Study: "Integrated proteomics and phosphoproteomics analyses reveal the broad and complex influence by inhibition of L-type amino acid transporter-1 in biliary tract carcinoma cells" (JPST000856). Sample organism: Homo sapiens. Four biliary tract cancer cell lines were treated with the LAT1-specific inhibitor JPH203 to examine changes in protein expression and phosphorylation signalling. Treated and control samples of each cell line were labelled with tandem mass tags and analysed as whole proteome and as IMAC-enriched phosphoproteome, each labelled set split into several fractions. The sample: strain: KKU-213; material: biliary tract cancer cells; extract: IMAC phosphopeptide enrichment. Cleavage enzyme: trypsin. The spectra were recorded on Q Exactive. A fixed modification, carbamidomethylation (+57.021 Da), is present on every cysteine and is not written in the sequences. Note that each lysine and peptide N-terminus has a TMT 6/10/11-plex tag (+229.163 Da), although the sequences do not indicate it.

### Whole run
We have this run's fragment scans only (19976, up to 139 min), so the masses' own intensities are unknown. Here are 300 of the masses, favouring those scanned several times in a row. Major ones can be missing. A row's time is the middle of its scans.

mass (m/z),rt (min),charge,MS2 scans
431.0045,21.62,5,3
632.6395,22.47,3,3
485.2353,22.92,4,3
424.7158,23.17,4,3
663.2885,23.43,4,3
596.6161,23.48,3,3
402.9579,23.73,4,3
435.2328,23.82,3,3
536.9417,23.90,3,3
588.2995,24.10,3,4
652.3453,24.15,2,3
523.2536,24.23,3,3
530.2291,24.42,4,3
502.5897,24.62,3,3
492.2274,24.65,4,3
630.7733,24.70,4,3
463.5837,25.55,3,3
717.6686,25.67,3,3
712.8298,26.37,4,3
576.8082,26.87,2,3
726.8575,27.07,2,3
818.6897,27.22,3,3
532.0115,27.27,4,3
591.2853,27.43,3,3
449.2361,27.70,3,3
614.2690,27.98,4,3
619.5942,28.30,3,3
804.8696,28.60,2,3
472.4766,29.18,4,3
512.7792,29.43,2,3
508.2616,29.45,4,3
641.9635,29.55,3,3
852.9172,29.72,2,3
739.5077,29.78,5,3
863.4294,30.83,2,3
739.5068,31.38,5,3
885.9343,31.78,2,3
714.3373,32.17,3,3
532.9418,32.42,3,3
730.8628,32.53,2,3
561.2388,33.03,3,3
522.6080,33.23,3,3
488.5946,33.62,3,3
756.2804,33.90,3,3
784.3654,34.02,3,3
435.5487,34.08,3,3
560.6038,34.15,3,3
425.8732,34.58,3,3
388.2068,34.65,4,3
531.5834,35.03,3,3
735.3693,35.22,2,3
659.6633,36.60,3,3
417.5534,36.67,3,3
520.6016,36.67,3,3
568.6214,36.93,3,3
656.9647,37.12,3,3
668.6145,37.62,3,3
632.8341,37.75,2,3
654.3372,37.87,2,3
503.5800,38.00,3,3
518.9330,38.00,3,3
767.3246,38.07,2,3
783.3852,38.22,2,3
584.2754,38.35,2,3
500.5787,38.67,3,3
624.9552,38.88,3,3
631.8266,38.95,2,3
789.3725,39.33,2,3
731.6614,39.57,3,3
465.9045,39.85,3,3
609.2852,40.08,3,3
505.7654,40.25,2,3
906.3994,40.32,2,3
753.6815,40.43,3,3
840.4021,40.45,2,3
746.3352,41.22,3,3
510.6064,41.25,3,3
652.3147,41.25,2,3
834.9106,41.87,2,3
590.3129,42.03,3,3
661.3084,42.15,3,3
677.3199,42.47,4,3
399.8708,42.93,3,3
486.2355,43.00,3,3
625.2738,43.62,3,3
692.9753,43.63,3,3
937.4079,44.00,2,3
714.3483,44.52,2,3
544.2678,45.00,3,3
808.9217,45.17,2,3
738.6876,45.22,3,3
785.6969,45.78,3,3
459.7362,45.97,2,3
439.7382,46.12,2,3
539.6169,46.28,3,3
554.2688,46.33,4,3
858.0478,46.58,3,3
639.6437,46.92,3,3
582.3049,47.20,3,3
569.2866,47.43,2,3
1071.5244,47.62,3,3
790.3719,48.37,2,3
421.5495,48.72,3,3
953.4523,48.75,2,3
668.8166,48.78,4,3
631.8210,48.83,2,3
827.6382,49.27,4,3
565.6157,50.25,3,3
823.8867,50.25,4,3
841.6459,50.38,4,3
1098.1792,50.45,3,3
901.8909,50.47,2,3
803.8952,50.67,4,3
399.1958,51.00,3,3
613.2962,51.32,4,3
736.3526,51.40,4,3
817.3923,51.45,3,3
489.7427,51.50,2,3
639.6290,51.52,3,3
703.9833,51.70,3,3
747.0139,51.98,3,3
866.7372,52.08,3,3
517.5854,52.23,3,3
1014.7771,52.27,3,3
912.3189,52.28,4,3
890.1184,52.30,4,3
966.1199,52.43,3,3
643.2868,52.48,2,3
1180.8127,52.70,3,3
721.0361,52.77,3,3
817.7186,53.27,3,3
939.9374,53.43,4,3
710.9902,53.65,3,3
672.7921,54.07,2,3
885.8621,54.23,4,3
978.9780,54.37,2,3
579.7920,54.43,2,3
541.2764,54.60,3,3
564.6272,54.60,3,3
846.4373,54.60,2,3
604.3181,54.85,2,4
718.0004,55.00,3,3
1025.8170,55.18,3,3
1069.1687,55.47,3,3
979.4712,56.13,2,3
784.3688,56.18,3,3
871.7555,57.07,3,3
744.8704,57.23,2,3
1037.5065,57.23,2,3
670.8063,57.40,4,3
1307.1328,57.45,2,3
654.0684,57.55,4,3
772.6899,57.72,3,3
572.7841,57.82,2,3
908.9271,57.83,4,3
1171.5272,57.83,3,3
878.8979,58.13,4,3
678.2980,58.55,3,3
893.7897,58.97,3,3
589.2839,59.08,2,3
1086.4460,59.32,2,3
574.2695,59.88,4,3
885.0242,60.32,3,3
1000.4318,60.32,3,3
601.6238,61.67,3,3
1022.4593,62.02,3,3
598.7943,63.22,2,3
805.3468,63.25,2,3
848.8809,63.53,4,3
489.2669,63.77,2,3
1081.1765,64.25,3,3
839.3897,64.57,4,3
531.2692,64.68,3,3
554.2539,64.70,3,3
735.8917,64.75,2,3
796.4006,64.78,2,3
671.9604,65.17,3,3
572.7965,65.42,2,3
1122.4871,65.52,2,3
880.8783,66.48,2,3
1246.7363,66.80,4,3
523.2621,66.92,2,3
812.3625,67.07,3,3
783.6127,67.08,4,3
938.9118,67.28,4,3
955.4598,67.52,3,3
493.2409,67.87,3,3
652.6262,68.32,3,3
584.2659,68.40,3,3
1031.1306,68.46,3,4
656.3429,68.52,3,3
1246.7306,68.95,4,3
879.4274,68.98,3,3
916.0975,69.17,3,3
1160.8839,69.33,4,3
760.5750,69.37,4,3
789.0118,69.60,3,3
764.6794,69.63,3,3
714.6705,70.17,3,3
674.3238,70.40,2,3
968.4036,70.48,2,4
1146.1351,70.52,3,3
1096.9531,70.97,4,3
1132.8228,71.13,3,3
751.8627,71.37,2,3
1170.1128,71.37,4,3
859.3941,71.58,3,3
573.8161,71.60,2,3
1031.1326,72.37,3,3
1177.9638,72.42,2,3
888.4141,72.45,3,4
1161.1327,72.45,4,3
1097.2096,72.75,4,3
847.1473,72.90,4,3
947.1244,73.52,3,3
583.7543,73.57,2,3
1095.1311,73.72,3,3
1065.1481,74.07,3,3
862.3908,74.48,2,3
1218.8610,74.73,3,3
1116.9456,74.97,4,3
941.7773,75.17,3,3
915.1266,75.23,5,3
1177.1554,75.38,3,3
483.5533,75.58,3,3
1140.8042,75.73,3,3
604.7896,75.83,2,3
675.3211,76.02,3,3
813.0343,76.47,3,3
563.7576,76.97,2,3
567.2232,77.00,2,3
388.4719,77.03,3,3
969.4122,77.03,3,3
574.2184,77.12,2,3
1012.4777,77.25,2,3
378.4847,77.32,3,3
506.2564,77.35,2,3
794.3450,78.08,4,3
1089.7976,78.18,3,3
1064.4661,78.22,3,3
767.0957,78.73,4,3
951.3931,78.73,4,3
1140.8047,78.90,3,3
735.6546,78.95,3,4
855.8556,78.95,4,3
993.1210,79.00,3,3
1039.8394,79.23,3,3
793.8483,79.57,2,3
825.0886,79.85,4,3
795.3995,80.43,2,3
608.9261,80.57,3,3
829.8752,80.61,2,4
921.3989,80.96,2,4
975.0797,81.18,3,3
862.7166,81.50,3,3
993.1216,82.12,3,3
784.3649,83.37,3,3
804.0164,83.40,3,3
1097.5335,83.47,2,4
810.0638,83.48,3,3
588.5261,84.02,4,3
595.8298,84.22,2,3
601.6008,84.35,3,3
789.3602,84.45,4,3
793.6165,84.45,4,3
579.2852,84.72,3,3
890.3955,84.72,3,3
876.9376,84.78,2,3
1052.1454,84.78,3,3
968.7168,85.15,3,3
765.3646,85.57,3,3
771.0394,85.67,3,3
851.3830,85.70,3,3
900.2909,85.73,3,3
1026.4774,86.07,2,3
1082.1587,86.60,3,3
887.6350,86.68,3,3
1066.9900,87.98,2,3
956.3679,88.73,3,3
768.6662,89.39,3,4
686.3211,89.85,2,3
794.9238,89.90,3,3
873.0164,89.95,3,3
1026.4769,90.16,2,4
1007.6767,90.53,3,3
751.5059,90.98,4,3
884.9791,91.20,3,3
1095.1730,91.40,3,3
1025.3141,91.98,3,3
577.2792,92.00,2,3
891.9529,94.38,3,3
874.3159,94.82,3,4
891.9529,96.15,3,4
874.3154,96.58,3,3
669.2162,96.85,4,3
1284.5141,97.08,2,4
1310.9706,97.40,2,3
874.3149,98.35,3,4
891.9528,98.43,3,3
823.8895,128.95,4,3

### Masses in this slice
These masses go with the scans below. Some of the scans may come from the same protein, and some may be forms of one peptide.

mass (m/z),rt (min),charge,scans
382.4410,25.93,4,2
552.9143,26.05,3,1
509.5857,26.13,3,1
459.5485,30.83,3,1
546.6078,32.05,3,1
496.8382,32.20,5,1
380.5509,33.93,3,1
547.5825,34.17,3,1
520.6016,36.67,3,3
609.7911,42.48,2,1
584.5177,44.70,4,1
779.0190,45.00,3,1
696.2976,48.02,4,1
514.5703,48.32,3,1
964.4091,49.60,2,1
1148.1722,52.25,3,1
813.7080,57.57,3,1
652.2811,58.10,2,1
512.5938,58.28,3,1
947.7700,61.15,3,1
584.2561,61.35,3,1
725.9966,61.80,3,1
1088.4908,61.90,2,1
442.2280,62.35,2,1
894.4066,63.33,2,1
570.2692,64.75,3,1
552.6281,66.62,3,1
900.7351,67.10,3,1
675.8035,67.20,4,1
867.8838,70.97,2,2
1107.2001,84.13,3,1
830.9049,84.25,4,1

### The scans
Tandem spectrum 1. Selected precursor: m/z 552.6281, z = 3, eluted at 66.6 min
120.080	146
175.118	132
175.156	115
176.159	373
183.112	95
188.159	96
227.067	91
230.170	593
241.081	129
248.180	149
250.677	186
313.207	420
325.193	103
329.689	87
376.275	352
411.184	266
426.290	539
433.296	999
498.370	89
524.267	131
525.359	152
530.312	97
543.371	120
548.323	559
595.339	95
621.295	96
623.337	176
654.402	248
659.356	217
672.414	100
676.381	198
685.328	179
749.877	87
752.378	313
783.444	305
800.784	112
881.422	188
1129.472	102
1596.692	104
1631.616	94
Best match: T(+79.97)IVEEVQDGK
Match confidence: 99%
Other possibilities: none found
From: Keratin, type I cytoskeletal 17 (KRT17, Q04695) (or a close relative), a common contaminant
Fragment annotation:
  230.170 whole tag
  329.689 y4-H2O(2+)
  376.275 y1
  411.184 b1
  426.290 b2-H3PO4
  433.296 y2
  524.267 b2
  525.359 b3-H3PO4
  530.312 y3-H2O
  548.323 y3
  595.339 a3
  623.337 b3
  654.402 b4-H3PO4
  659.356 y4-NH3
  676.381 y4
  752.378 b4
  783.444 b5-H3PO4
  881.422 b5

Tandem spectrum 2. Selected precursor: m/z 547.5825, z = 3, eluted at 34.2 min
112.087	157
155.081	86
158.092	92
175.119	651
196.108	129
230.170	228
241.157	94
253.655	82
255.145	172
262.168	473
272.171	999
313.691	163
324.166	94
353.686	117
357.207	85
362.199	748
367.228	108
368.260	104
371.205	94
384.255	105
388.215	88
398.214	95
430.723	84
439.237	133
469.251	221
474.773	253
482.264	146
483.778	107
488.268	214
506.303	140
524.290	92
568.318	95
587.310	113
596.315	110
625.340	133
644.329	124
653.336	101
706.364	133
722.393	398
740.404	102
Best match: HRMS(+79.97)PGVAGS(+79.97)PR
Match confidence: 99%
Other possibilities: none found
From: Nuclear receptor coactivator 2 (NCOA2, Q15596)
Fragment annotation:
  112.087 immonium R-NH3
  155.081 int. PG
  158.092 y1-NH3
  175.119 y1
  230.170 whole tag
  253.655 b2-NH3(2+)
  255.145 y2-NH3
  262.168 b2(2+)
  272.171 y2
  362.199 b4-H3PO4(2+)
  367.228 b1
  398.214 y4-H3PO4
  439.237 b6-H3PO4(2+)
  469.251 y5-H3PO4
  506.303 b2-NH3
  524.290 b8-H3PO4(2+)
  568.318 y6-H3PO4
  625.340 y7-H3PO4
  722.393 y8-H3PO4

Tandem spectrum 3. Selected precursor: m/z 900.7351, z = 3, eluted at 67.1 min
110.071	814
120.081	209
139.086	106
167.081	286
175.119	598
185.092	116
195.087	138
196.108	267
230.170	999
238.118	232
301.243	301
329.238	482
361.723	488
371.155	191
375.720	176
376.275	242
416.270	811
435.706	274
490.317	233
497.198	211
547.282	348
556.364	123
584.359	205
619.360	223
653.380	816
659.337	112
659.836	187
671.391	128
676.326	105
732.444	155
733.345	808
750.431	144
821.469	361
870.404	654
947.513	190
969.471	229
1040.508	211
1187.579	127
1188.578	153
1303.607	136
Best match: VSPAS(+79.97)PAGS(+79.97)PSADFAVHGESLGDR
Match confidence: 65%
Other possibilities: VSPAS(+79.97)PAGSPS(+79.97)ADFAVHGESLGDR (20%); VSPASPAGS(+79.97)PS(+79.97)ADFAVHGESLGDR (10%)
Positional isomers that this scan does not fully resolve.
From: Endosome-associated-trafficking regulator 1 (ENTR1, Q96C92)
Fragment annotation (top candidate):
  110.071 immonium H
  120.081 immonium F
  167.081 int. SP-H2O
  175.119 y1
  185.092 int. SP
  195.087 int. HG
  230.170 whole tag
  301.243 a1
  329.238 b1
  371.155 int. PSAD
  416.270 b2
  435.706 y8(2+)
  547.282 y5
  556.364 a4
  584.359 b4
  653.380 b5-H3PO4
  676.326 y6
  733.345 y7
  750.431 b6-H3PO4
  821.469 b7-H3PO4
  870.404 y8
  969.471 y9
  1040.508 y10
  1187.579 y11
  1188.578 y11 iso1

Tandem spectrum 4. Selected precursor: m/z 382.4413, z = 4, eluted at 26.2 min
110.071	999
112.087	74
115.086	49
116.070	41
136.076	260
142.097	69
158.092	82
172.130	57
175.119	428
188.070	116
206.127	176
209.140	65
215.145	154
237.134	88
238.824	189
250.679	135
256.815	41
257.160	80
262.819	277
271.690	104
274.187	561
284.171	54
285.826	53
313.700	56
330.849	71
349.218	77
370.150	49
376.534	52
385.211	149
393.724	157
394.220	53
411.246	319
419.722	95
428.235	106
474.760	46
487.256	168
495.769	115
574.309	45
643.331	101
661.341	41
Best match: RREDS(+79.97)YHVR
Match confidence: 99%
Other possibilities: none found
From: Dual specificity protein kinase CLK2 (CLK2, P49760)
Fragment annotation:
  110.071 immonium H
  112.087 immonium R-NH3
  136.076 immonium Y
  158.092 y1-NH3
  175.119 y1
  206.127 y3(2+)
  209.140 int. HV-CO
  237.134 int. HV
  257.160 y2-NH3
  262.819 b4(3+)
  271.690 b2(2+)
  274.187 y2
  385.211 b4-NH3(2+)
  393.724 b4(2+)
  394.220 y3-NH3
  411.246 y3
  428.235 b5-H3PO4(2+)
  574.309 y4
  643.331 y5-H3PO4

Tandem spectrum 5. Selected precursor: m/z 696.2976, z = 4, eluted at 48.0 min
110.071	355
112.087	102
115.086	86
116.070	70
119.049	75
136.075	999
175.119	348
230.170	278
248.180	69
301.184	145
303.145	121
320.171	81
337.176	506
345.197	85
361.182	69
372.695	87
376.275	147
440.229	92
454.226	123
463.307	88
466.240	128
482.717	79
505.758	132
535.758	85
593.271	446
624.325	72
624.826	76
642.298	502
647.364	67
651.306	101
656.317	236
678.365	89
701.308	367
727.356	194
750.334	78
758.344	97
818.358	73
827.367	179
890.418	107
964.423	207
Best match: DRGDAYYDTDYRHS(+79.97)YEYQR
Match confidence: 99%
Other possibilities: none found
From: Dual specificity protein kinase CLK2 (CLK2, P49760)
Fragment annotation:
  110.071 immonium H
  112.087 immonium R-NH3
  136.075 immonium Y
  175.119 y1
  230.170 whole tag
  320.171 int. YR
  337.176 b4(2+)
  345.197 b1
  372.695 b5(2+)
  454.226 b6(2+)
  466.240 y3
  482.717 y7-H3PO4(2+)
  535.758 b7(2+)
  593.271 b8(2+)
  642.298 y9-H3PO4(2+)
  656.317 b4-NH3
  701.308 b10(2+)
  727.356 b5-NH3
  750.334 y11-H3PO4(2+)
  758.344 y5
  827.367 y6-H3PO4
  890.418 b6-NH3
  964.423 y7-H3PO4

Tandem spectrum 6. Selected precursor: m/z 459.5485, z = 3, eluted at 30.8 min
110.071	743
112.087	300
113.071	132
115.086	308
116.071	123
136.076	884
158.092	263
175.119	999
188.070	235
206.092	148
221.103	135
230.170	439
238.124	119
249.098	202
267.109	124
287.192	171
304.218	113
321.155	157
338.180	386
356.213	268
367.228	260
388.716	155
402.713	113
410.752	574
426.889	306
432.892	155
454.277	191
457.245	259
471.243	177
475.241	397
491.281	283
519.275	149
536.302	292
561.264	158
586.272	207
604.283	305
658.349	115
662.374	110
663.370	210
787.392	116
Best match: GS(+79.97)YREHYR
Match confidence: 99%
Other possibilities: none found
From: Dual specificity protein kinase CLK2 (CLK2, P49760)
Fragment annotation:
  110.071 immonium H
  112.087 immonium R-NH3
  136.076 immonium Y
  158.092 y1-NH3
  175.119 y1
  230.170 whole tag
  238.124 y3(2+)
  249.098 int. EH-H2O
  267.109 int. EH
  287.192 b1
  321.155 y2-NH3
  338.180 y2
  356.213 b2-H3PO4
  402.713 b5-H3PO4(2+)
  426.889 precursor-H3PO4(3+)
  471.243 b6-H3PO4(2+)
  475.241 y3
  519.275 b3-H3PO4
  586.272 y4-H2O
  604.283 y4

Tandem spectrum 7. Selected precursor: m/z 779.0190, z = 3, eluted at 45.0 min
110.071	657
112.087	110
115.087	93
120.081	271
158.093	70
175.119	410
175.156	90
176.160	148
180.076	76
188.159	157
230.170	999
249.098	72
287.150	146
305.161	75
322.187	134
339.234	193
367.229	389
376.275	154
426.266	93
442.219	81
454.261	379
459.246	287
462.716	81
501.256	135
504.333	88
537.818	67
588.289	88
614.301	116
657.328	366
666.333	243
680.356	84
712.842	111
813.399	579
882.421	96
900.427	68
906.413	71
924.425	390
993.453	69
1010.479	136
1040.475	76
Best match: HSPEEDFRQS(+79.97)PQEHFR
Match confidence: 99%
Other possibilities: none found
From: RNA-binding protein 12B (RBM12B, Q8IXT5)
Fragment annotation:
  110.071 immonium H
  112.087 immonium R-NH3
  120.081 immonium F
  158.093 y1-NH3
  175.119 y1
  230.170 whole tag
  305.161 y2-NH3
  322.187 y2
  339.234 a1
  367.229 b1
  426.266 a2
  442.219 y3-NH3
  454.261 b2
  459.246 y3
  462.716 b6(2+)
  588.289 y4
  614.301 b8(2+)
  657.328 y10-H3PO4(2+)
  680.356 b4
  712.842 b10-H3PO4(2+)
  813.399 y6
  882.421 y7-H3PO4
  906.413 b6-H2O
  924.425 b6
  1010.479 y8-H3PO4

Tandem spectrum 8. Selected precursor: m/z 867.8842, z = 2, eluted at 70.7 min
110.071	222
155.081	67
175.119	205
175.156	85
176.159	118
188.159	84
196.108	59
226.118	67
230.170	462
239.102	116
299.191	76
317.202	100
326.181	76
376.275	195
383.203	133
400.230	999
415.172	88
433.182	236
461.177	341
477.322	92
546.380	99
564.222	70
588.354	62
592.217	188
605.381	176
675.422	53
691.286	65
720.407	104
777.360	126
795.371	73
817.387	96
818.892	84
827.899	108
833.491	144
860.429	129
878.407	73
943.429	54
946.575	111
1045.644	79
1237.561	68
Best match: SFS(+79.97)EDTLMDGPAR
Match confidence: 75%
Other possibilities: S(+79.97)FSEDTLMDGPAR (15%)
Positional isomers that this scan does not fully resolve.
From: SH2 domain-containing protein 3A (SH2D3A, Q9BRG2)
Fragment annotation (top candidate):
  175.119 y1
  226.118 int. GPA
  230.170 whole tag
  317.202 b1
  326.181 y3-NH3
  383.203 y4-NH3
  400.230 y4
  777.360 b5-H3PO4
  818.892 precursor-H3PO4(2+)
  860.429 y8
  878.407 b6-H3PO4
  1237.561 b9-H3PO4

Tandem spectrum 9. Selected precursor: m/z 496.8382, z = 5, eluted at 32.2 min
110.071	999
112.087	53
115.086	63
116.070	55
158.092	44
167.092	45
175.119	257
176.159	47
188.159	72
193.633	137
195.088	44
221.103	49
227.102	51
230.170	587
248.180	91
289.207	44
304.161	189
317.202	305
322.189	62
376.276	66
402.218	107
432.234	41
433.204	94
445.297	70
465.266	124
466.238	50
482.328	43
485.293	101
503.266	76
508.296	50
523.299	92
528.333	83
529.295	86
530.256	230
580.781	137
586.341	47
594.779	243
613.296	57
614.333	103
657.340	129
Best match: SPAECREEHSKT(+79.97)PEER
Match confidence: 95%
Other possibilities: SPAECREEHS(+79.97)KTPEER (5%)
Positional isomers that this scan does not fully resolve.
From: 182 kDa tankyrase-1-binding protein (TNKS1BP1, Q9C0C2)
Fragment annotation (top candidate):
  110.071 immonium H
  112.087 immonium R-NH3
  158.092 y1-NH3
  175.119 y1
  227.102 int. PE
  230.170 whole tag
  289.207 a1
  304.161 y2
  317.202 b1
  433.204 y3
  445.297 int. SK
  485.293 b3
  529.295 y7-H3PO4(2+)
  530.256 y4
  586.341 a4
  594.779 b8(2+)
  613.296 y5-H3PO4
  614.333 b4

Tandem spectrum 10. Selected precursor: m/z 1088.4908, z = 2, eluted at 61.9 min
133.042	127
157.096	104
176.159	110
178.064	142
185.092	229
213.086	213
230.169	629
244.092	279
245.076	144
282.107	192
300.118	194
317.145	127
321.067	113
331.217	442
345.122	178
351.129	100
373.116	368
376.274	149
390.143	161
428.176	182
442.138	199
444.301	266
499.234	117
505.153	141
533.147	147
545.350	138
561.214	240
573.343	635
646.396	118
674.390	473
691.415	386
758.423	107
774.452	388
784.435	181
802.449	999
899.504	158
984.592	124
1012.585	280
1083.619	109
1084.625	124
Best match: TLETQPLAPDCCPSDQD
Match confidence: 99%
Other possibilities: none found
From: Telomerase Cajal body protein 1 (WRAP53, Q9BUR4)
Fragment annotation:
  133.042 immonium C(cam)
  157.096 int. PS-CO
  185.092 int. PS
  213.086 int. PD
  230.169 whole tag
  244.092 y2-H2O
  245.076 y2-NH3
  282.107 int. PSD-H2O
  300.118 int. PSD
  321.067 int. CC
  331.217 b1
  345.122 int. CPS
  373.116 int. PDC
  428.176 int. PSDQ
  444.301 b2
  505.153 int. CCPS
  533.147 int. PDCC
  545.350 a3
  561.214 y5
  573.343 b3
  646.396 a4
  674.390 b4
  774.452 a5
  784.435 b5-H2O
  802.449 b5
  899.504 b6
  984.592 a7
  1012.585 b7
  1083.619 b8
  1084.625 b8 iso1

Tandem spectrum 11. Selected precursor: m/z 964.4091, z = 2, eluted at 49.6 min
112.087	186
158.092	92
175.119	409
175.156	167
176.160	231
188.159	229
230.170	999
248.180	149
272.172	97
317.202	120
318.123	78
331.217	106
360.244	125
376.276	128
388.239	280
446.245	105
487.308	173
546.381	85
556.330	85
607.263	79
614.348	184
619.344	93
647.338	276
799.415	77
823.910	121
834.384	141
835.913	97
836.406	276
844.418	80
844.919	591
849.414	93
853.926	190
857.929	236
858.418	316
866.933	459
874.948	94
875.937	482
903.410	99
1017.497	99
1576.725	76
Best match: TS(+79.97)CRLS(+79.97)GGLGAGSCR
Match confidence: 85%
Other possibilities: none found
From: Keratin, type I cytoskeletal 17 (KRT17, Q04695) (or a close relative), a common contaminant
Fragment annotation:
  112.087 immonium R-NH3
  158.092 y1-NH3
  175.119 y1
  230.170 whole tag
  318.123 y2-NH3
  331.217 b1
  607.263 y6
  834.384 y9
  903.410 y10-H3PO4

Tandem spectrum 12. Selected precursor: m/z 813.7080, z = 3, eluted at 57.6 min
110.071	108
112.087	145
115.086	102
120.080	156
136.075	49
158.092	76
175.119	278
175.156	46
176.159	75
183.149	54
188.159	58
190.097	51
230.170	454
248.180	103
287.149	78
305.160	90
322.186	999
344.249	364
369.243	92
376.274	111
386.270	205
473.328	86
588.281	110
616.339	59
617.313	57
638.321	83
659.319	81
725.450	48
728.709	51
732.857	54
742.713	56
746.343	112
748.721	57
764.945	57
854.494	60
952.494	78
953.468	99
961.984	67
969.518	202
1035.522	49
Best match: RPLEEDFRRS(+79.97)PT(+79.97)EDFR
Match confidence: 90%
Other possibilities: none found
From: RNA-binding protein 12B (RBM12B, Q8IXT5)
Fragment annotation:
  112.087 immonium R-NH3
  120.080 immonium F
  158.092 y1-NH3
  175.119 y1
  230.170 whole tag
  305.160 y2-NH3
  322.186 y2
  386.270 b1
  725.450 b4
  746.343 y6-H3PO4
  854.494 b5
  952.494 b6-NH3
  969.518 b6

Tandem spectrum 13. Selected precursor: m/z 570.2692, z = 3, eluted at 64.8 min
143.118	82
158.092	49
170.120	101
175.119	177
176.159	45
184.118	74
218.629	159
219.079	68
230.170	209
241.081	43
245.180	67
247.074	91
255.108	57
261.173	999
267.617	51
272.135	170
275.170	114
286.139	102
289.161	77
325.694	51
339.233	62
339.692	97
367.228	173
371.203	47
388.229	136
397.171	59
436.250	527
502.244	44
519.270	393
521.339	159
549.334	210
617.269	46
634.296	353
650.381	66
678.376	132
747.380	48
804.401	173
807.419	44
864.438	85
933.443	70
Best match: HS(+79.97)LEEGLDMVNR
Match confidence: 99%
Other possibilities: none found
From: PABIR family member 2 (PABIR2, Q7Z309)
Fragment annotation:
  158.092 y1-NH3
  175.119 y1
  184.118 b1(2+)
  218.629 b2-H3PO4(2+)
  219.079 int. DM-CO
  230.170 whole tag
  247.074 int. DM
  267.617 b2(2+)
  272.135 y2-NH3
  275.170 b3-H3PO4(2+)
  286.139 int. GLD
  289.161 y2
  339.233 a1
  339.692 b4-H3PO4(2+)
  367.228 b1
  371.203 y3-NH3
  388.229 y3
  436.250 b2-H3PO4
  502.244 y4-NH3
  519.270 y4
  549.334 b3-H3PO4
  617.269 y5-NH3
  634.296 y5
  678.376 b4-H3PO4
  747.380 y6
  804.401 y7
  807.419 b5-H3PO4
  864.438 b6-H3PO4
  933.443 y8

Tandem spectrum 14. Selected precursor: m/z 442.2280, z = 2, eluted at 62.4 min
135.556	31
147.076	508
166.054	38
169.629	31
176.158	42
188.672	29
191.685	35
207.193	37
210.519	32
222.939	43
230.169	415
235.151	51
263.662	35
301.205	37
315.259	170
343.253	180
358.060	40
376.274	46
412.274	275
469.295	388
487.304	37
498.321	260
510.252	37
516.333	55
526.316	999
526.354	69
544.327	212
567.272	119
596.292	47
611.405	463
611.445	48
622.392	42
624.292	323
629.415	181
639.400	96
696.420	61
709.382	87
Best match: LS(+79.97)GGLGA
Match confidence: 99%
Other possibilities: none found
From: Keratin, type I cytoskeletal 17 (KRT17, Q04695) (or a close relative), a common contaminant
Fragment annotation:
  147.076 y2
  230.169 whole tag
  315.259 a1
  343.253 b1
  412.274 b2-H3PO4
  469.295 b3-H3PO4
  510.252 b2
  526.316 b4-H3PO4
  567.272 b3
  624.292 b4
  639.400 b5-H3PO4
  696.420 b6-H3PO4

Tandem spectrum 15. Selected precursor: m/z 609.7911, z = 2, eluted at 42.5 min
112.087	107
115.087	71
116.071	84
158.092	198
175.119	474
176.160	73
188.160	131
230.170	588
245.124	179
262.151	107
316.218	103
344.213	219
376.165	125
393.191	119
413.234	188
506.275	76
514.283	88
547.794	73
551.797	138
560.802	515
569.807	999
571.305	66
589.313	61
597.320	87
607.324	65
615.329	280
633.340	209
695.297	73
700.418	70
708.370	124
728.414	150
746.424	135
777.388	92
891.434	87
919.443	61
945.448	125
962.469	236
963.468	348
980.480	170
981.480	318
Best match: NS(+79.97)TTIMSR
Match confidence: 99%
Other possibilities: none found
From: PABIR family member 2 (PABIR2, Q7Z309)
Fragment annotation:
  112.087 immonium R-NH3
  158.092 y1-NH3
  175.119 y1
  230.170 whole tag
  245.124 y2-NH3
  262.151 y2
  316.218 a1
  344.213 b1
  376.165 y3-NH3
  393.191 y3
  413.234 b2-H3PO4
  506.275 y4
  514.283 b3-H3PO4
  560.802 precursor-H3PO4(2+)
  589.313 y5-H2O
  607.324 y5
  615.329 b4-H3PO4
  695.297 b4-H2O
  708.370 y6
  728.414 b5-H3PO4
  777.388 y7-H3PO4

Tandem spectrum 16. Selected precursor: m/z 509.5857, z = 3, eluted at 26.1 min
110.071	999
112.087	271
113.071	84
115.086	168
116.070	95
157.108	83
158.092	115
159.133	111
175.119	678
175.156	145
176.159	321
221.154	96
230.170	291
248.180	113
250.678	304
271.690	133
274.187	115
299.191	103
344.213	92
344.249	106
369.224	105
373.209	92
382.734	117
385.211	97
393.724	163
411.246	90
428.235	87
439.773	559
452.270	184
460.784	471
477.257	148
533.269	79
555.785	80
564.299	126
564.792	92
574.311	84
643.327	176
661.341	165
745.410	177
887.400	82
Same neutral mass as scan 4, at another charge and at about the same time. Recurring here: that scan's b2(2+), b4(2+), y1, y2, y3 and y4.
Best match: RREDS(+79.97)YHVR
Match confidence: 99%
Other possibilities: none found
From: Dual specificity protein kinase CLK2 (CLK2, P49760)
Fragment annotation:
  110.071 immonium H
  112.087 immonium R-NH3
  157.108 y1-H2O
  158.092 y1-NH3
  175.119 y1
  230.170 whole tag
  271.690 b2(2+)
  274.187 y2
  385.211 b4-NH3(2+)
  393.724 b4(2+)
  411.246 y3
  428.235 b5-H3PO4(2+)
  574.311 y4
  643.327 y5-H3PO4
  887.400 y7-H3PO4

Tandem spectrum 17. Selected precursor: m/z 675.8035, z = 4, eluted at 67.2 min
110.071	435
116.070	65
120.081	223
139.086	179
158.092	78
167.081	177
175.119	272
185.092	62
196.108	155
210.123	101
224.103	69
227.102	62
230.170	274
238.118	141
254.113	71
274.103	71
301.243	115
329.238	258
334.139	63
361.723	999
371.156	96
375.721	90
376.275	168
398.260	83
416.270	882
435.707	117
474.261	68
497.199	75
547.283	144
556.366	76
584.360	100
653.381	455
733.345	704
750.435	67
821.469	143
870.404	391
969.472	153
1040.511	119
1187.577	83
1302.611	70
Best match: VSPAS(+79.97)PAGS(+79.97)PSADFAVHGESLGDR
Match confidence: 80%
Other possibilities: VSPAS(+79.97)PAGSPS(+79.97)ADFAVHGESLGDR (15%)
Positional isomers that this scan does not fully resolve.
From: Endosome-associated-trafficking regulator 1 (ENTR1, Q96C92)
Fragment annotation (top candidate):
  110.071 immonium H
  120.081 immonium F
  158.092 y1-NH3
  167.081 int. SP-H2O
  175.119 y1
  185.092 int. SP
  230.170 whole tag
  274.103 int. SAD
  301.243 a1
  329.238 b1
  334.139 int. ADF
  371.156 int. PSAD
  398.260 b2-H2O
  416.270 b2
  435.707 y8(2+)
  547.283 y5
  556.366 a4
  584.360 b4
  653.381 b5-H3PO4
  733.345 y7
  750.435 b6-H3PO4
  821.469 b7-H3PO4
  870.404 y8
  969.472 y9
  1040.511 y10
  1187.577 y11
  1302.611 y12

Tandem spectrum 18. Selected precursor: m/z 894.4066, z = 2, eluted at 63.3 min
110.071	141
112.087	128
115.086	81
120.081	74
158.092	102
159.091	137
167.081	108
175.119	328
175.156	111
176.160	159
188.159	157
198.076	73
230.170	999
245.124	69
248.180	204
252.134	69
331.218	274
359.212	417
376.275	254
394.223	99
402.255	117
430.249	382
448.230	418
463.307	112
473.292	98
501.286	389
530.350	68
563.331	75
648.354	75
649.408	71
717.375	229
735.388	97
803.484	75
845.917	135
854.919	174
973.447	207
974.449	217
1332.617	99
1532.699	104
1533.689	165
Best match: EAAFS(+79.97)PGQQDWSR
Match confidence: 90%
Other possibilities: none found
From: 182 kDa tankyrase-1-binding protein (TNKS1BP1, Q9C0C2)
Fragment annotation:
  112.087 immonium R-NH3
  120.081 immonium F
  158.092 y1-NH3
  159.091 immonium W
  175.119 y1
  230.170 whole tag
  245.124 y2-NH3
  331.218 a1
  359.212 b1
  402.255 a2
  430.249 b2
  448.230 y3
  473.292 a3
  501.286 b3
  648.354 b4
  717.375 b5-H3PO4
  973.447 y8
  974.449 y8 iso1

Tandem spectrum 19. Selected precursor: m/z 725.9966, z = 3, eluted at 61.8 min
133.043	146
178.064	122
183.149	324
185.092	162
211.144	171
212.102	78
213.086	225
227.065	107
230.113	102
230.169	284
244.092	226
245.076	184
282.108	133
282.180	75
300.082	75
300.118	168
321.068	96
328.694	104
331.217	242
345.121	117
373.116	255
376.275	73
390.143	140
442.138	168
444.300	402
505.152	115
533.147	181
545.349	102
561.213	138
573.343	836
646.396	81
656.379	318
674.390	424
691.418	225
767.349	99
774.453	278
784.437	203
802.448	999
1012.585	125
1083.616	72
Same neutral mass as scan 10, at another charge and at about the same time. Recurring here: that scan's b1, b2, b3, b4, b5, b7, b8 and y5.
Best match: TLETQPLAPDCCPSDQD
Match confidence: 99%
Other possibilities: none found
From: Telomerase Cajal body protein 1 (WRAP53, Q9BUR4)
Fragment annotation:
  133.043 immonium C(cam)
  183.149 int. PL-CO
  185.092 int. PS
  211.144 int. PL
  212.102 int. TQ-H2O
  213.086 int. PD
  230.113 int. TQ
  230.169 whole tag
  244.092 y2-H2O
  245.076 y2-NH3
  282.108 int. PSD-H2O
  282.180 int. PLA
  300.118 int. PSD
  321.068 int. CC
  331.217 b1
  345.121 int. CPS
  373.116 int. PDC
  444.300 b2
  505.152 int. CCPS
  533.147 int. PDCC
  545.349 a3
  561.213 y5
  573.343 b3
  646.396 a4
  656.379 b4-H2O
  674.390 b4
  774.453 a5
  784.437 b5-H2O
  802.448 b5
  1012.585 b7
  1083.616 b8

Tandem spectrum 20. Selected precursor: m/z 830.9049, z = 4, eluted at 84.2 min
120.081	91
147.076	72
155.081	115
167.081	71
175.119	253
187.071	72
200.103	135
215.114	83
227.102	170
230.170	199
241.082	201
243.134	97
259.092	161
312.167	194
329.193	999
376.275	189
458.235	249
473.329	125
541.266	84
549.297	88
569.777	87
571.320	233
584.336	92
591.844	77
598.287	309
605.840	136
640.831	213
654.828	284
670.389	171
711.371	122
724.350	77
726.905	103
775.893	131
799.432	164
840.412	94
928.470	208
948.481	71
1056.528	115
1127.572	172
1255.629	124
Best match: RESAAS(+79.97)GLGGLLEEEGAGAGAAQEEVLEPGR isolated at M+1
Match confidence: 55%
Other possibilities: RES(+79.97)AASGLGGLLEEEGAGAGAAQEEVLEPGR isolated at M+1 (40%)
Positional isomers that this scan does not fully resolve.
From: 182 kDa tankyrase-1-binding protein (TNKS1BP1, Q9C0C2)
Fragment annotation (top candidate):
  155.081 int. PG
  175.119 y1
  187.071 int. EG
  200.103 int. AQ
  215.114 y2-NH3
  227.102 int. EP
  230.170 whole tag
  241.082 int. EE-H2O
  243.134 int. LE
  259.092 int. EE
  312.167 y3-NH3
  329.193 y3
  458.235 y4
  541.266 b8(2+)
  549.297 b10-H3PO4(2+)
  569.777 b9(2+)
  571.320 y5
  584.336 b3-H2O
  598.287 b10(2+)
  605.840 b11-H3PO4(2+)
  654.828 b11(2+)
  670.389 y6
  711.371 b12(2+)
  726.905 b13-H3PO4(2+)
  775.893 b13(2+)
  799.432 y7
  840.412 b14(2+)
  928.470 y8
  948.481 b18-H3PO4(2+)
  1056.528 y9
  1127.572 y10
  1255.629 y12

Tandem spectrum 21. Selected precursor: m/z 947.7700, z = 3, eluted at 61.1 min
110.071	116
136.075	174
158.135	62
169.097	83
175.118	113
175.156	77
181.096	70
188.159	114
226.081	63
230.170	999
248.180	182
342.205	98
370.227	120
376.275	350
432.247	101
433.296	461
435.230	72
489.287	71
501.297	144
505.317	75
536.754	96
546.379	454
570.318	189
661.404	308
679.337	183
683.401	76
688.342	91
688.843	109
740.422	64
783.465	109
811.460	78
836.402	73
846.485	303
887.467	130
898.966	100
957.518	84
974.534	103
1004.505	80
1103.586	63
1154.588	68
Best match: RDS(+79.97)LGAYAS(+79.97)QDANEQGQDLGK
Match confidence: 85%
Other possibilities: RDS(+79.97)LGAY(+79.97)ASQDANEQGQDLGK (10%)
Positional isomers that this scan does not fully resolve.
From: 182 kDa tankyrase-1-binding protein (TNKS1BP1, Q9C0C2)
Fragment annotation (top candidate):
  136.075 immonium Y
  230.170 whole tag
  342.205 b4-H3PO4(2+)
  376.275 y1
  433.296 y2
  501.297 b2
  536.754 b7(2+)
  546.379 y3
  570.318 b3-H3PO4
  661.404 y4
  683.401 b4-H3PO4
  740.422 b5-H3PO4
  811.460 b6-H3PO4
  836.402 y14-H3PO4(2+)
  846.485 y6
  957.518 y7-NH3
  1103.586 y8

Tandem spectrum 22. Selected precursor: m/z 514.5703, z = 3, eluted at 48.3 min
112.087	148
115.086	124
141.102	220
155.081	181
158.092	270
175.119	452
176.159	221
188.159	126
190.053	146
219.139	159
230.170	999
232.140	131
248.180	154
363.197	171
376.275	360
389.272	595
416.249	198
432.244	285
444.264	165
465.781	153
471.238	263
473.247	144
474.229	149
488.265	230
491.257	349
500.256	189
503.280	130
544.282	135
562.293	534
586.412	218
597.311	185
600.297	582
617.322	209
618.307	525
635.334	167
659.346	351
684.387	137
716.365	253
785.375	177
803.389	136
Best match: WS(+79.97)DQGPAQTSR
Match confidence: 99%
Other possibilities: none found
From: 182 kDa tankyrase-1-binding protein (TNKS1BP1, Q9C0C2)
Fragment annotation:
  112.087 immonium R-NH3
  158.092 y1-NH3
  175.119 y1
  230.170 whole tag
  363.197 y3
  416.249 b1
  473.247 y4-H2O
  474.229 y4-NH3
  491.257 y4
  544.282 y5-H2O
  562.293 y5
  600.297 b3-H3PO4
  659.346 y6
  716.365 y7
  785.375 b5-H3PO4

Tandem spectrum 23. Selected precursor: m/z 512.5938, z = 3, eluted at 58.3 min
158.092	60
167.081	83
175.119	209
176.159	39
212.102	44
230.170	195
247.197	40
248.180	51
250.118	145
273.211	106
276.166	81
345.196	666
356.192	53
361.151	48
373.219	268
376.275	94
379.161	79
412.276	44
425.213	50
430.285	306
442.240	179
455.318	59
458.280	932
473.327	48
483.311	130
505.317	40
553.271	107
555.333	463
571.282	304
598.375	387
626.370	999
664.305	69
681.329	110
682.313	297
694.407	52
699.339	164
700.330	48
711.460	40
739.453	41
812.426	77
Best match: DLPAIQES(+79.97)PTR
Match confidence: 99%
Other possibilities: none found
From: Regulator of G-protein signaling 3 (RGS3, P49796)
Fragment annotation:
  158.092 y1-NH3
  175.119 y1
  230.170 whole tag
  276.166 y2
  345.196 b1
  356.192 y3-NH3
  373.219 y3
  430.285 a2
  442.240 y4-H3PO4
  458.280 b2
  555.333 b3
  571.282 y5-H3PO4
  598.375 a4
  626.370 b4
  699.339 y6-H3PO4
  711.460 a5
  739.453 b5
  812.426 y7-H3PO4

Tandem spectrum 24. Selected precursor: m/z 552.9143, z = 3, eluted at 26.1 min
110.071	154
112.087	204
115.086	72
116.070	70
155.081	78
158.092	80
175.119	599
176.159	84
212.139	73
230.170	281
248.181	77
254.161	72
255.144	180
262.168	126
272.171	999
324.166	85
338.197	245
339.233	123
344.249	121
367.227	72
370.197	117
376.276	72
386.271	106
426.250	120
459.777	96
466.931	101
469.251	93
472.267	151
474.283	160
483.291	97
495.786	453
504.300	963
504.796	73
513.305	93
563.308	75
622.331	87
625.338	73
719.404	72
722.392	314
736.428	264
Against scan 2, this peptide measures about 16.00 Da heavier. Shared peaks include scan 2's b1, b2(2+), y1 and y2.
Best match: HRM(+15.99)S(+79.97)PGVAGS(+79.97)PR
Match confidence: 99%
Other possibilities: none found
From: Nuclear receptor coactivator 2 (NCOA2, Q15596)
Fragment annotation:
  110.071 immonium H
  112.087 immonium R-NH3
  158.092 y1-NH3
  175.119 y1
  230.170 whole tag
  254.161 y2-H2O
  255.144 y2-NH3
  262.168 b2(2+)
  272.171 y2
  339.233 a1
  367.227 b1
  370.197 b4-H3PO4(2+)
  469.251 y5-H3PO4
  625.338 y7-H3PO4
  722.392 y8-H3PO4

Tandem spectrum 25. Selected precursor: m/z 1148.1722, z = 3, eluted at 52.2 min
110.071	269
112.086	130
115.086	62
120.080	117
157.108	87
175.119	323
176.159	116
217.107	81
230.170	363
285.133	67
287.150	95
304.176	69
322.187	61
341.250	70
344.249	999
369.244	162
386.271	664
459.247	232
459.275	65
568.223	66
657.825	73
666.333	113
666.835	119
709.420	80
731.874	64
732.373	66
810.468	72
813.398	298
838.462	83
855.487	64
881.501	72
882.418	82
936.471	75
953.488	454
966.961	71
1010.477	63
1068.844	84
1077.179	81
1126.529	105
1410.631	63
Best match: RPPEEDFRHS(+79.97)PEEDFRQS(+79.97)PQEHFR isolated at M+1
Match confidence: 95%
Other possibilities: none found
From: RNA-binding protein 12B (RBM12B, Q8IXT5)
Fragment annotation:
  110.071 immonium H
  112.086 immonium R-NH3
  120.080 immonium F
  157.108 y1-H2O
  175.119 y1
  230.170 whole tag
  285.133 int. HF
  304.176 y2-H2O
  322.187 y2
  386.271 b1
  459.247 y3
  568.223 int. PPEED
  709.420 b4
  731.874 b10-H3PO4(2+)
  732.373 b10-H3PO4(2+) iso1
  810.468 a5
  813.398 y6
  838.462 b5
  882.418 y7-H3PO4
  953.488 b6
  966.961 b14-H3PO4(2+)
  1010.477 y8-H3PO4

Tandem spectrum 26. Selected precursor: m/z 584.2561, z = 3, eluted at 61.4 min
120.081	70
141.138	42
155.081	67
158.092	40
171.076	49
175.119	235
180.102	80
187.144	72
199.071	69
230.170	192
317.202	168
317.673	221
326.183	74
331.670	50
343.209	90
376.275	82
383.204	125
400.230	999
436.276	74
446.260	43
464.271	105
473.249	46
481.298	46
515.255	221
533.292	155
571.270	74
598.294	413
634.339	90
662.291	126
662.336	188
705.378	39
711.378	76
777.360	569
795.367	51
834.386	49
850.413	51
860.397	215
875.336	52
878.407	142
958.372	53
Best match: SFS(+79.97)EDTLM(+15.99)DGPAR
Match confidence: 99%
Other possibilities: none found
From: SH2 domain-containing protein 3A (SH2D3A, Q9BRG2)
Fragment annotation:
  120.081 immonium F
  155.081 int. GP
  158.092 y1-NH3
  175.119 y1
  230.170 whole tag
  317.202 b1
  326.183 y3-NH3
  343.209 y3
  383.204 y4-NH3
  400.230 y4
  436.276 a2
  446.260 b2-H2O
  464.271 b2
  515.255 y5
  533.292 b3-H3PO4
  598.294 y6-CH4SO
  662.291 y6
  662.336 b4-H3PO4
  711.378 y7-CH4SO
  777.360 b5-H3PO4
  875.336 b5
  878.407 b6-H3PO4
  958.372 b6-H2O

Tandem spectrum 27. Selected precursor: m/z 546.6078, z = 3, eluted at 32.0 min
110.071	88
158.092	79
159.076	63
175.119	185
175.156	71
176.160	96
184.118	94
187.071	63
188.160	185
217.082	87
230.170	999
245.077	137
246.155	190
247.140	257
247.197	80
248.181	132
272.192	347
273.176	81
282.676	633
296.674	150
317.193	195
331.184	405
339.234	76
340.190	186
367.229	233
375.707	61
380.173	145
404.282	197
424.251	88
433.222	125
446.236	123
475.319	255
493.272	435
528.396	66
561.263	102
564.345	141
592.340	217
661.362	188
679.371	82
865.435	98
Best match: unknown

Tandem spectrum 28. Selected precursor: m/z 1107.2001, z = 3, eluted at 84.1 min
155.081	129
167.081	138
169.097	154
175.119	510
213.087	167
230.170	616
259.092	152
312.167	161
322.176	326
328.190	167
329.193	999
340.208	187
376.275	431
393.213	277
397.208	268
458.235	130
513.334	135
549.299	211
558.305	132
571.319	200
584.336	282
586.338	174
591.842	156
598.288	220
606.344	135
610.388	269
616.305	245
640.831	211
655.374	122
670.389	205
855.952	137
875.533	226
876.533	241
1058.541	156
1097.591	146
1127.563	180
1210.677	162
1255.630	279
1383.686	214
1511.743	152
Best match: RES(+79.97)AASGLGGLLEEEGAGAGAAQEEVLEPGR
Match confidence: 85%
Other possibilities: none found
From: 182 kDa tankyrase-1-binding protein (TNKS1BP1, Q9C0C2)
Fragment annotation:
  155.081 int. PG
  175.119 y1
  230.170 whole tag
  259.092 int. EE
  312.167 y3-NH3
  328.190 b4-H3PO4(2+)
  329.193 y3
  397.208 int. LEPG
  458.235 y4
  549.299 b10-H3PO4(2+)
  571.319 y5
  584.336 b3-H3PO4
  598.288 b10(2+)
  655.374 b4-H3PO4
  670.389 y6
  855.952 b15-H3PO4(2+)
  1097.591 b10-H3PO4
  1127.563 y10
  1210.677 b11-H3PO4
  1255.630 y12
  1383.686 y14
  1511.743 y16

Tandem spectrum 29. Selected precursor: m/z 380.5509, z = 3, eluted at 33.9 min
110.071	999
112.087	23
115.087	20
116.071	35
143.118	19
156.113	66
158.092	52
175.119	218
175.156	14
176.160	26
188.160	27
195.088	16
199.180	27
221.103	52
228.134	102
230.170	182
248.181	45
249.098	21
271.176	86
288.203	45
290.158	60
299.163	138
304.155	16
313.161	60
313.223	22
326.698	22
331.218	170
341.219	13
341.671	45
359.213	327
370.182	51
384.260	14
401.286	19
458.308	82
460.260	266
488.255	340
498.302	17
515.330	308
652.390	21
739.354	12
Best match: EEHGGLIR
Match confidence: 99%
Other possibilities: none found
From: Splicing factor U2AF 65 kDa subunit (U2AF2, P26368)
Fragment annotation:
  110.071 immonium H
  112.087 immonium R-NH3
  158.092 y1-NH3
  175.119 y1
  195.088 int. HG
  228.134 int. GGL
  230.170 whole tag
  271.176 y2-NH3
  288.203 y2
  304.155 b3-H2O(2+)
  313.161 b3(2+)
  326.698 y6(2+)
  331.218 a1
  341.219 int. GGLI
  341.671 b4(2+)
  359.213 b1
  370.182 b5(2+)
  384.260 y3-NH3
  401.286 y3
  458.308 y4
  460.260 a2
  488.255 b2
  498.302 y5-NH3
  515.330 y5
  652.390 y6
  739.354 b5

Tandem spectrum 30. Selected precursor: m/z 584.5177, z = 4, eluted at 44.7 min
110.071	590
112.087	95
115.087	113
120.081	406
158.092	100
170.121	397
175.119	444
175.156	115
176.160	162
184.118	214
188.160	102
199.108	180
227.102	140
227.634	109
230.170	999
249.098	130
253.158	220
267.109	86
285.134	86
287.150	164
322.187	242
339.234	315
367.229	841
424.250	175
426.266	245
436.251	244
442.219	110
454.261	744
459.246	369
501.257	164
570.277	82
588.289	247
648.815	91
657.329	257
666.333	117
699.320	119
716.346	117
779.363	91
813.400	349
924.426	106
The same neutral mass as scan 7, at another charge and at about the same time. Shared peaks include that scan's b1, b2, b6, y1, y2, y3, y4 and y6.
Best match: HSPEEDFRQS(+79.97)PQEHFR
Match confidence: 99%
Other possibilities: none found
From: RNA-binding protein 12B (RBM12B, Q8IXT5)
Fragment annotation:
  110.071 immonium H
  112.087 immonium R-NH3
  120.081 immonium F
  158.092 y1-NH3
  175.119 y1
  184.118 b1(2+)
  199.108 int. PE-CO
  227.102 int. PE
  227.634 b2(2+)
  230.170 whole tag
  249.098 int. EH-H2O
  267.109 int. EH
  285.134 int. HF
  322.187 y2
  339.234 a1
  367.229 b1
  426.266 a2
  436.251 b2-H2O
  442.219 y3-NH3
  454.261 b2
  459.246 y3
  570.277 y4-H2O
  588.289 y4
  657.329 y10-H3PO4(2+)
  699.320 y5-NH3
  716.346 y5
  779.363 y12-H3PO4(2+)
  813.400 y6
  924.426 b6

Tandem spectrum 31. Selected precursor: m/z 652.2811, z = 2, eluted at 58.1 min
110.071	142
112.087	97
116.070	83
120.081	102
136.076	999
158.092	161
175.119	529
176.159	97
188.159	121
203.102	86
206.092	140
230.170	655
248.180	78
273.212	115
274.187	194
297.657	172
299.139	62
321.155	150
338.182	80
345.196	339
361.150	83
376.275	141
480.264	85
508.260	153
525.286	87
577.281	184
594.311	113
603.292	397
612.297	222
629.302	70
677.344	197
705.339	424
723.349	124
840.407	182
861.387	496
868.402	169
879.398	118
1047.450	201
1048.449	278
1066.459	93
Best match: DYS(+79.97)QYYR
Match confidence: 99%
Other possibilities: none found
From: Keratin, type I cytoskeletal 17 (KRT17, Q04695) (or a close relative), a common contaminant
Fragment annotation:
  112.087 immonium R-NH3
  136.076 immonium Y
  158.092 y1-NH3
  175.119 y1
  230.170 whole tag
  321.155 y2-NH3
  338.182 y2
  345.196 b1
  480.264 a2
  508.260 b2
  577.281 b3-H3PO4
  603.292 precursor-H3PO4(2+)
  629.302 y4
  705.339 b4-H3PO4
  861.387 y6-H3PO4
  868.402 b5-H3PO4

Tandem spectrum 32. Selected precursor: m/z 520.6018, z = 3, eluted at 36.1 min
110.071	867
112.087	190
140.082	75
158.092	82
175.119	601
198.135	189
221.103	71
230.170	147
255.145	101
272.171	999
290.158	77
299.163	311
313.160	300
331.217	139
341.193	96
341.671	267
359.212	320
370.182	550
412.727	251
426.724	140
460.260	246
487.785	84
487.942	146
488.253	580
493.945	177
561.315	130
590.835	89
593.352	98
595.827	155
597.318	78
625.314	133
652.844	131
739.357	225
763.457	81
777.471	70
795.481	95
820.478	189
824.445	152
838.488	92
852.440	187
Compared with scan 29, this peptide measures about 420.15 Da heavier. Recurring here: that scan's b1, b2, b3(2+), b4(2+), b5, b5(2+) and y1.
Best match: EEHGGLIRS(+79.97)PR
Match confidence: 99%
Other possibilities: none found
From: Splicing factor U2AF 65 kDa subunit (U2AF2, P26368)
Fragment annotation:
  110.071 immonium H
  112.087 immonium R-NH3
  158.092 y1-NH3
  175.119 y1
  230.170 whole tag
  255.145 y2-NH3
  272.171 y2
  313.160 b3(2+)
  331.217 a1
  341.193 y3-H3PO4
  341.671 b4(2+)
  359.212 b1
  370.182 b5(2+)
  426.724 b6(2+)
  460.260 a2
  487.785 y9-H3PO4(2+)
  487.942 precursor-H3PO4(3+)
  488.253 b2
  561.315 b8(2+)
  595.827 b9-H3PO4(2+)
  597.318 a3
  625.314 b3
  739.357 b5
  824.445 a6
  852.440 b6

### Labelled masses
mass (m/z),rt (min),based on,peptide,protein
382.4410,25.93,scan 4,RREDS(+79.97)YHVR,CLK2
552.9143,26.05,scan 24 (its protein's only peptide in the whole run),HRM(+15.99)S(+79.97)PGVAGS(+79.97)PR,NCOA2 (rests on one peptide)
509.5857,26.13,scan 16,RREDS(+79.97)YHVR,CLK2
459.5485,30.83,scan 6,GS(+79.97)YREHYR,CLK2
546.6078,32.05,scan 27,unassigned,-
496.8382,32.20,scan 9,SPAECREEHSKT(+79.97)PEER (site uncertain),TNKS1BP1
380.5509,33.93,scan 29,EEHGGLIR,U2AF2
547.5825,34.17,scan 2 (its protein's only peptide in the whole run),HRMS(+79.97)PGVAGS(+79.97)PR,NCOA2 (rests on one peptide)
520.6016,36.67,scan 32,EEHGGLIRS(+79.97)PR,U2AF2
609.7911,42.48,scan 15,NS(+79.97)TTIMSR,PABIR2
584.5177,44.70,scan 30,HSPEEDFRQS(+79.97)PQEHFR,RBM12B
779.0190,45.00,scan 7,HSPEEDFRQS(+79.97)PQEHFR,RBM12B
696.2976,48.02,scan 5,DRGDAYYDTDYRHS(+79.97)YEYQR,CLK2
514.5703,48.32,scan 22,WS(+79.97)DQGPAQTSR,TNKS1BP1
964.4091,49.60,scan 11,TS(+79.97)CRLS(+79.97)GGLGAGSCR,"KRT17 (or a close relative), a contaminant"
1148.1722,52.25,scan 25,RPPEEDFRHS(+79.97)PEEDFRQS(+79.97)PQEHFR isolated at M+1,RBM12B
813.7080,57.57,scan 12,RPLEEDFRRS(+79.97)PT(+79.97)EDFR,RBM12B
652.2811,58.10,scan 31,DYS(+79.97)QYYR,"KRT17 (or a close relative), a contaminant"
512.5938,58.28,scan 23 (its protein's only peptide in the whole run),DLPAIQES(+79.97)PTR,RGS3 (rests on one peptide)
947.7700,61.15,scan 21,RDS(+79.97)LGAYAS(+79.97)QDANEQGQDLGK (site uncertain),TNKS1BP1
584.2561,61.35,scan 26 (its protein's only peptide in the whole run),SFS(+79.97)EDTLM(+15.99)DGPAR,SH2D3A (rests on one peptide)
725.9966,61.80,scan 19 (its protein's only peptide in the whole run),TLETQPLAPDCCPSDQD,WRAP53 (rests on one peptide)
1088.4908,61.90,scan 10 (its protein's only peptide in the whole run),TLETQPLAPDCCPSDQD,WRAP53 (rests on one peptide)
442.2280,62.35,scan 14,LS(+79.97)GGLGA,"KRT17 (or a close relative), a contaminant"
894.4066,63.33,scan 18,EAAFS(+79.97)PGQQDWSR,TNKS1BP1
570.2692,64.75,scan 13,HS(+79.97)LEEGLDMVNR,PABIR2
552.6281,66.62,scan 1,T(+79.97)IVEEVQDGK,"KRT17 (or a close relative), a contaminant"
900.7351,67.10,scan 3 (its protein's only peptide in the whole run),VSPAS(+79.97)PAGS(+79.97)PSADFAVHGESLGDR (site uncertain),ENTR1 (rests on one peptide)
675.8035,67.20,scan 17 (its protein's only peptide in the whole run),VSPAS(+79.97)PAGS(+79.97)PSADFAVHGESLGDR (site uncertain),ENTR1 (rests on one peptide)
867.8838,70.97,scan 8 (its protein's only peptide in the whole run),SFS(+79.97)EDTLMDGPAR (site uncertain),SH2D3A (rests on one peptide)
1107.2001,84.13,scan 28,RES(+79.97)AASGLGGLLEEEGAGAGAAQEEVLEPGR,TNKS1BP1
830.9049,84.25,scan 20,RESAAS(+79.97)GLGGLLEEEGAGAGAAQEEVLEPGR isolated at M+1 (site uncertain),TNKS1BP1

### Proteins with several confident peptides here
- Scans 1, 11, 14 and 31: 4 peptides of Keratin, type I cytoskeletal 17 (KRT17, Q04695), a common contaminant. These scans cover residues 27-41, 130-136 and 410-419 of its 432 residues.
- Scans 4, 5, 6 and 16: 3 peptides of Dual specificity protein kinase CLK2 (CLK2, P49760). These scans cover residues 16-23, 46-54 and 85-103 of its 499 residues.
- Scans 7, 12, 25 and 30: 3 peptides of RNA-binding protein 12B (RBM12B, Q8IXT5). These scans cover residues 629-644 and 701-724 of its 1001 residues.
- Scans 9, 18, 20, 21, 22 and 28: 5 peptides of 182 kDa tankyrase-1-binding protein (TNKS1BP1, Q9C0C2). These scans cover residues 228-243, 891-911, 1099-1111, 1471-1501 and 1532-1542 of its 1729 residues.
- Scans 13 and 15: 2 peptides of PABIR family member 2 (PABIR2, Q7Z309). These scans cover residues 49-68 of its 247 residues.
- Scans 29 and 32: 2 peptides of Splicing factor U2AF 65 kDa subunit (U2AF2, P26368). These scans cover residues 71-81 of its 475 residues.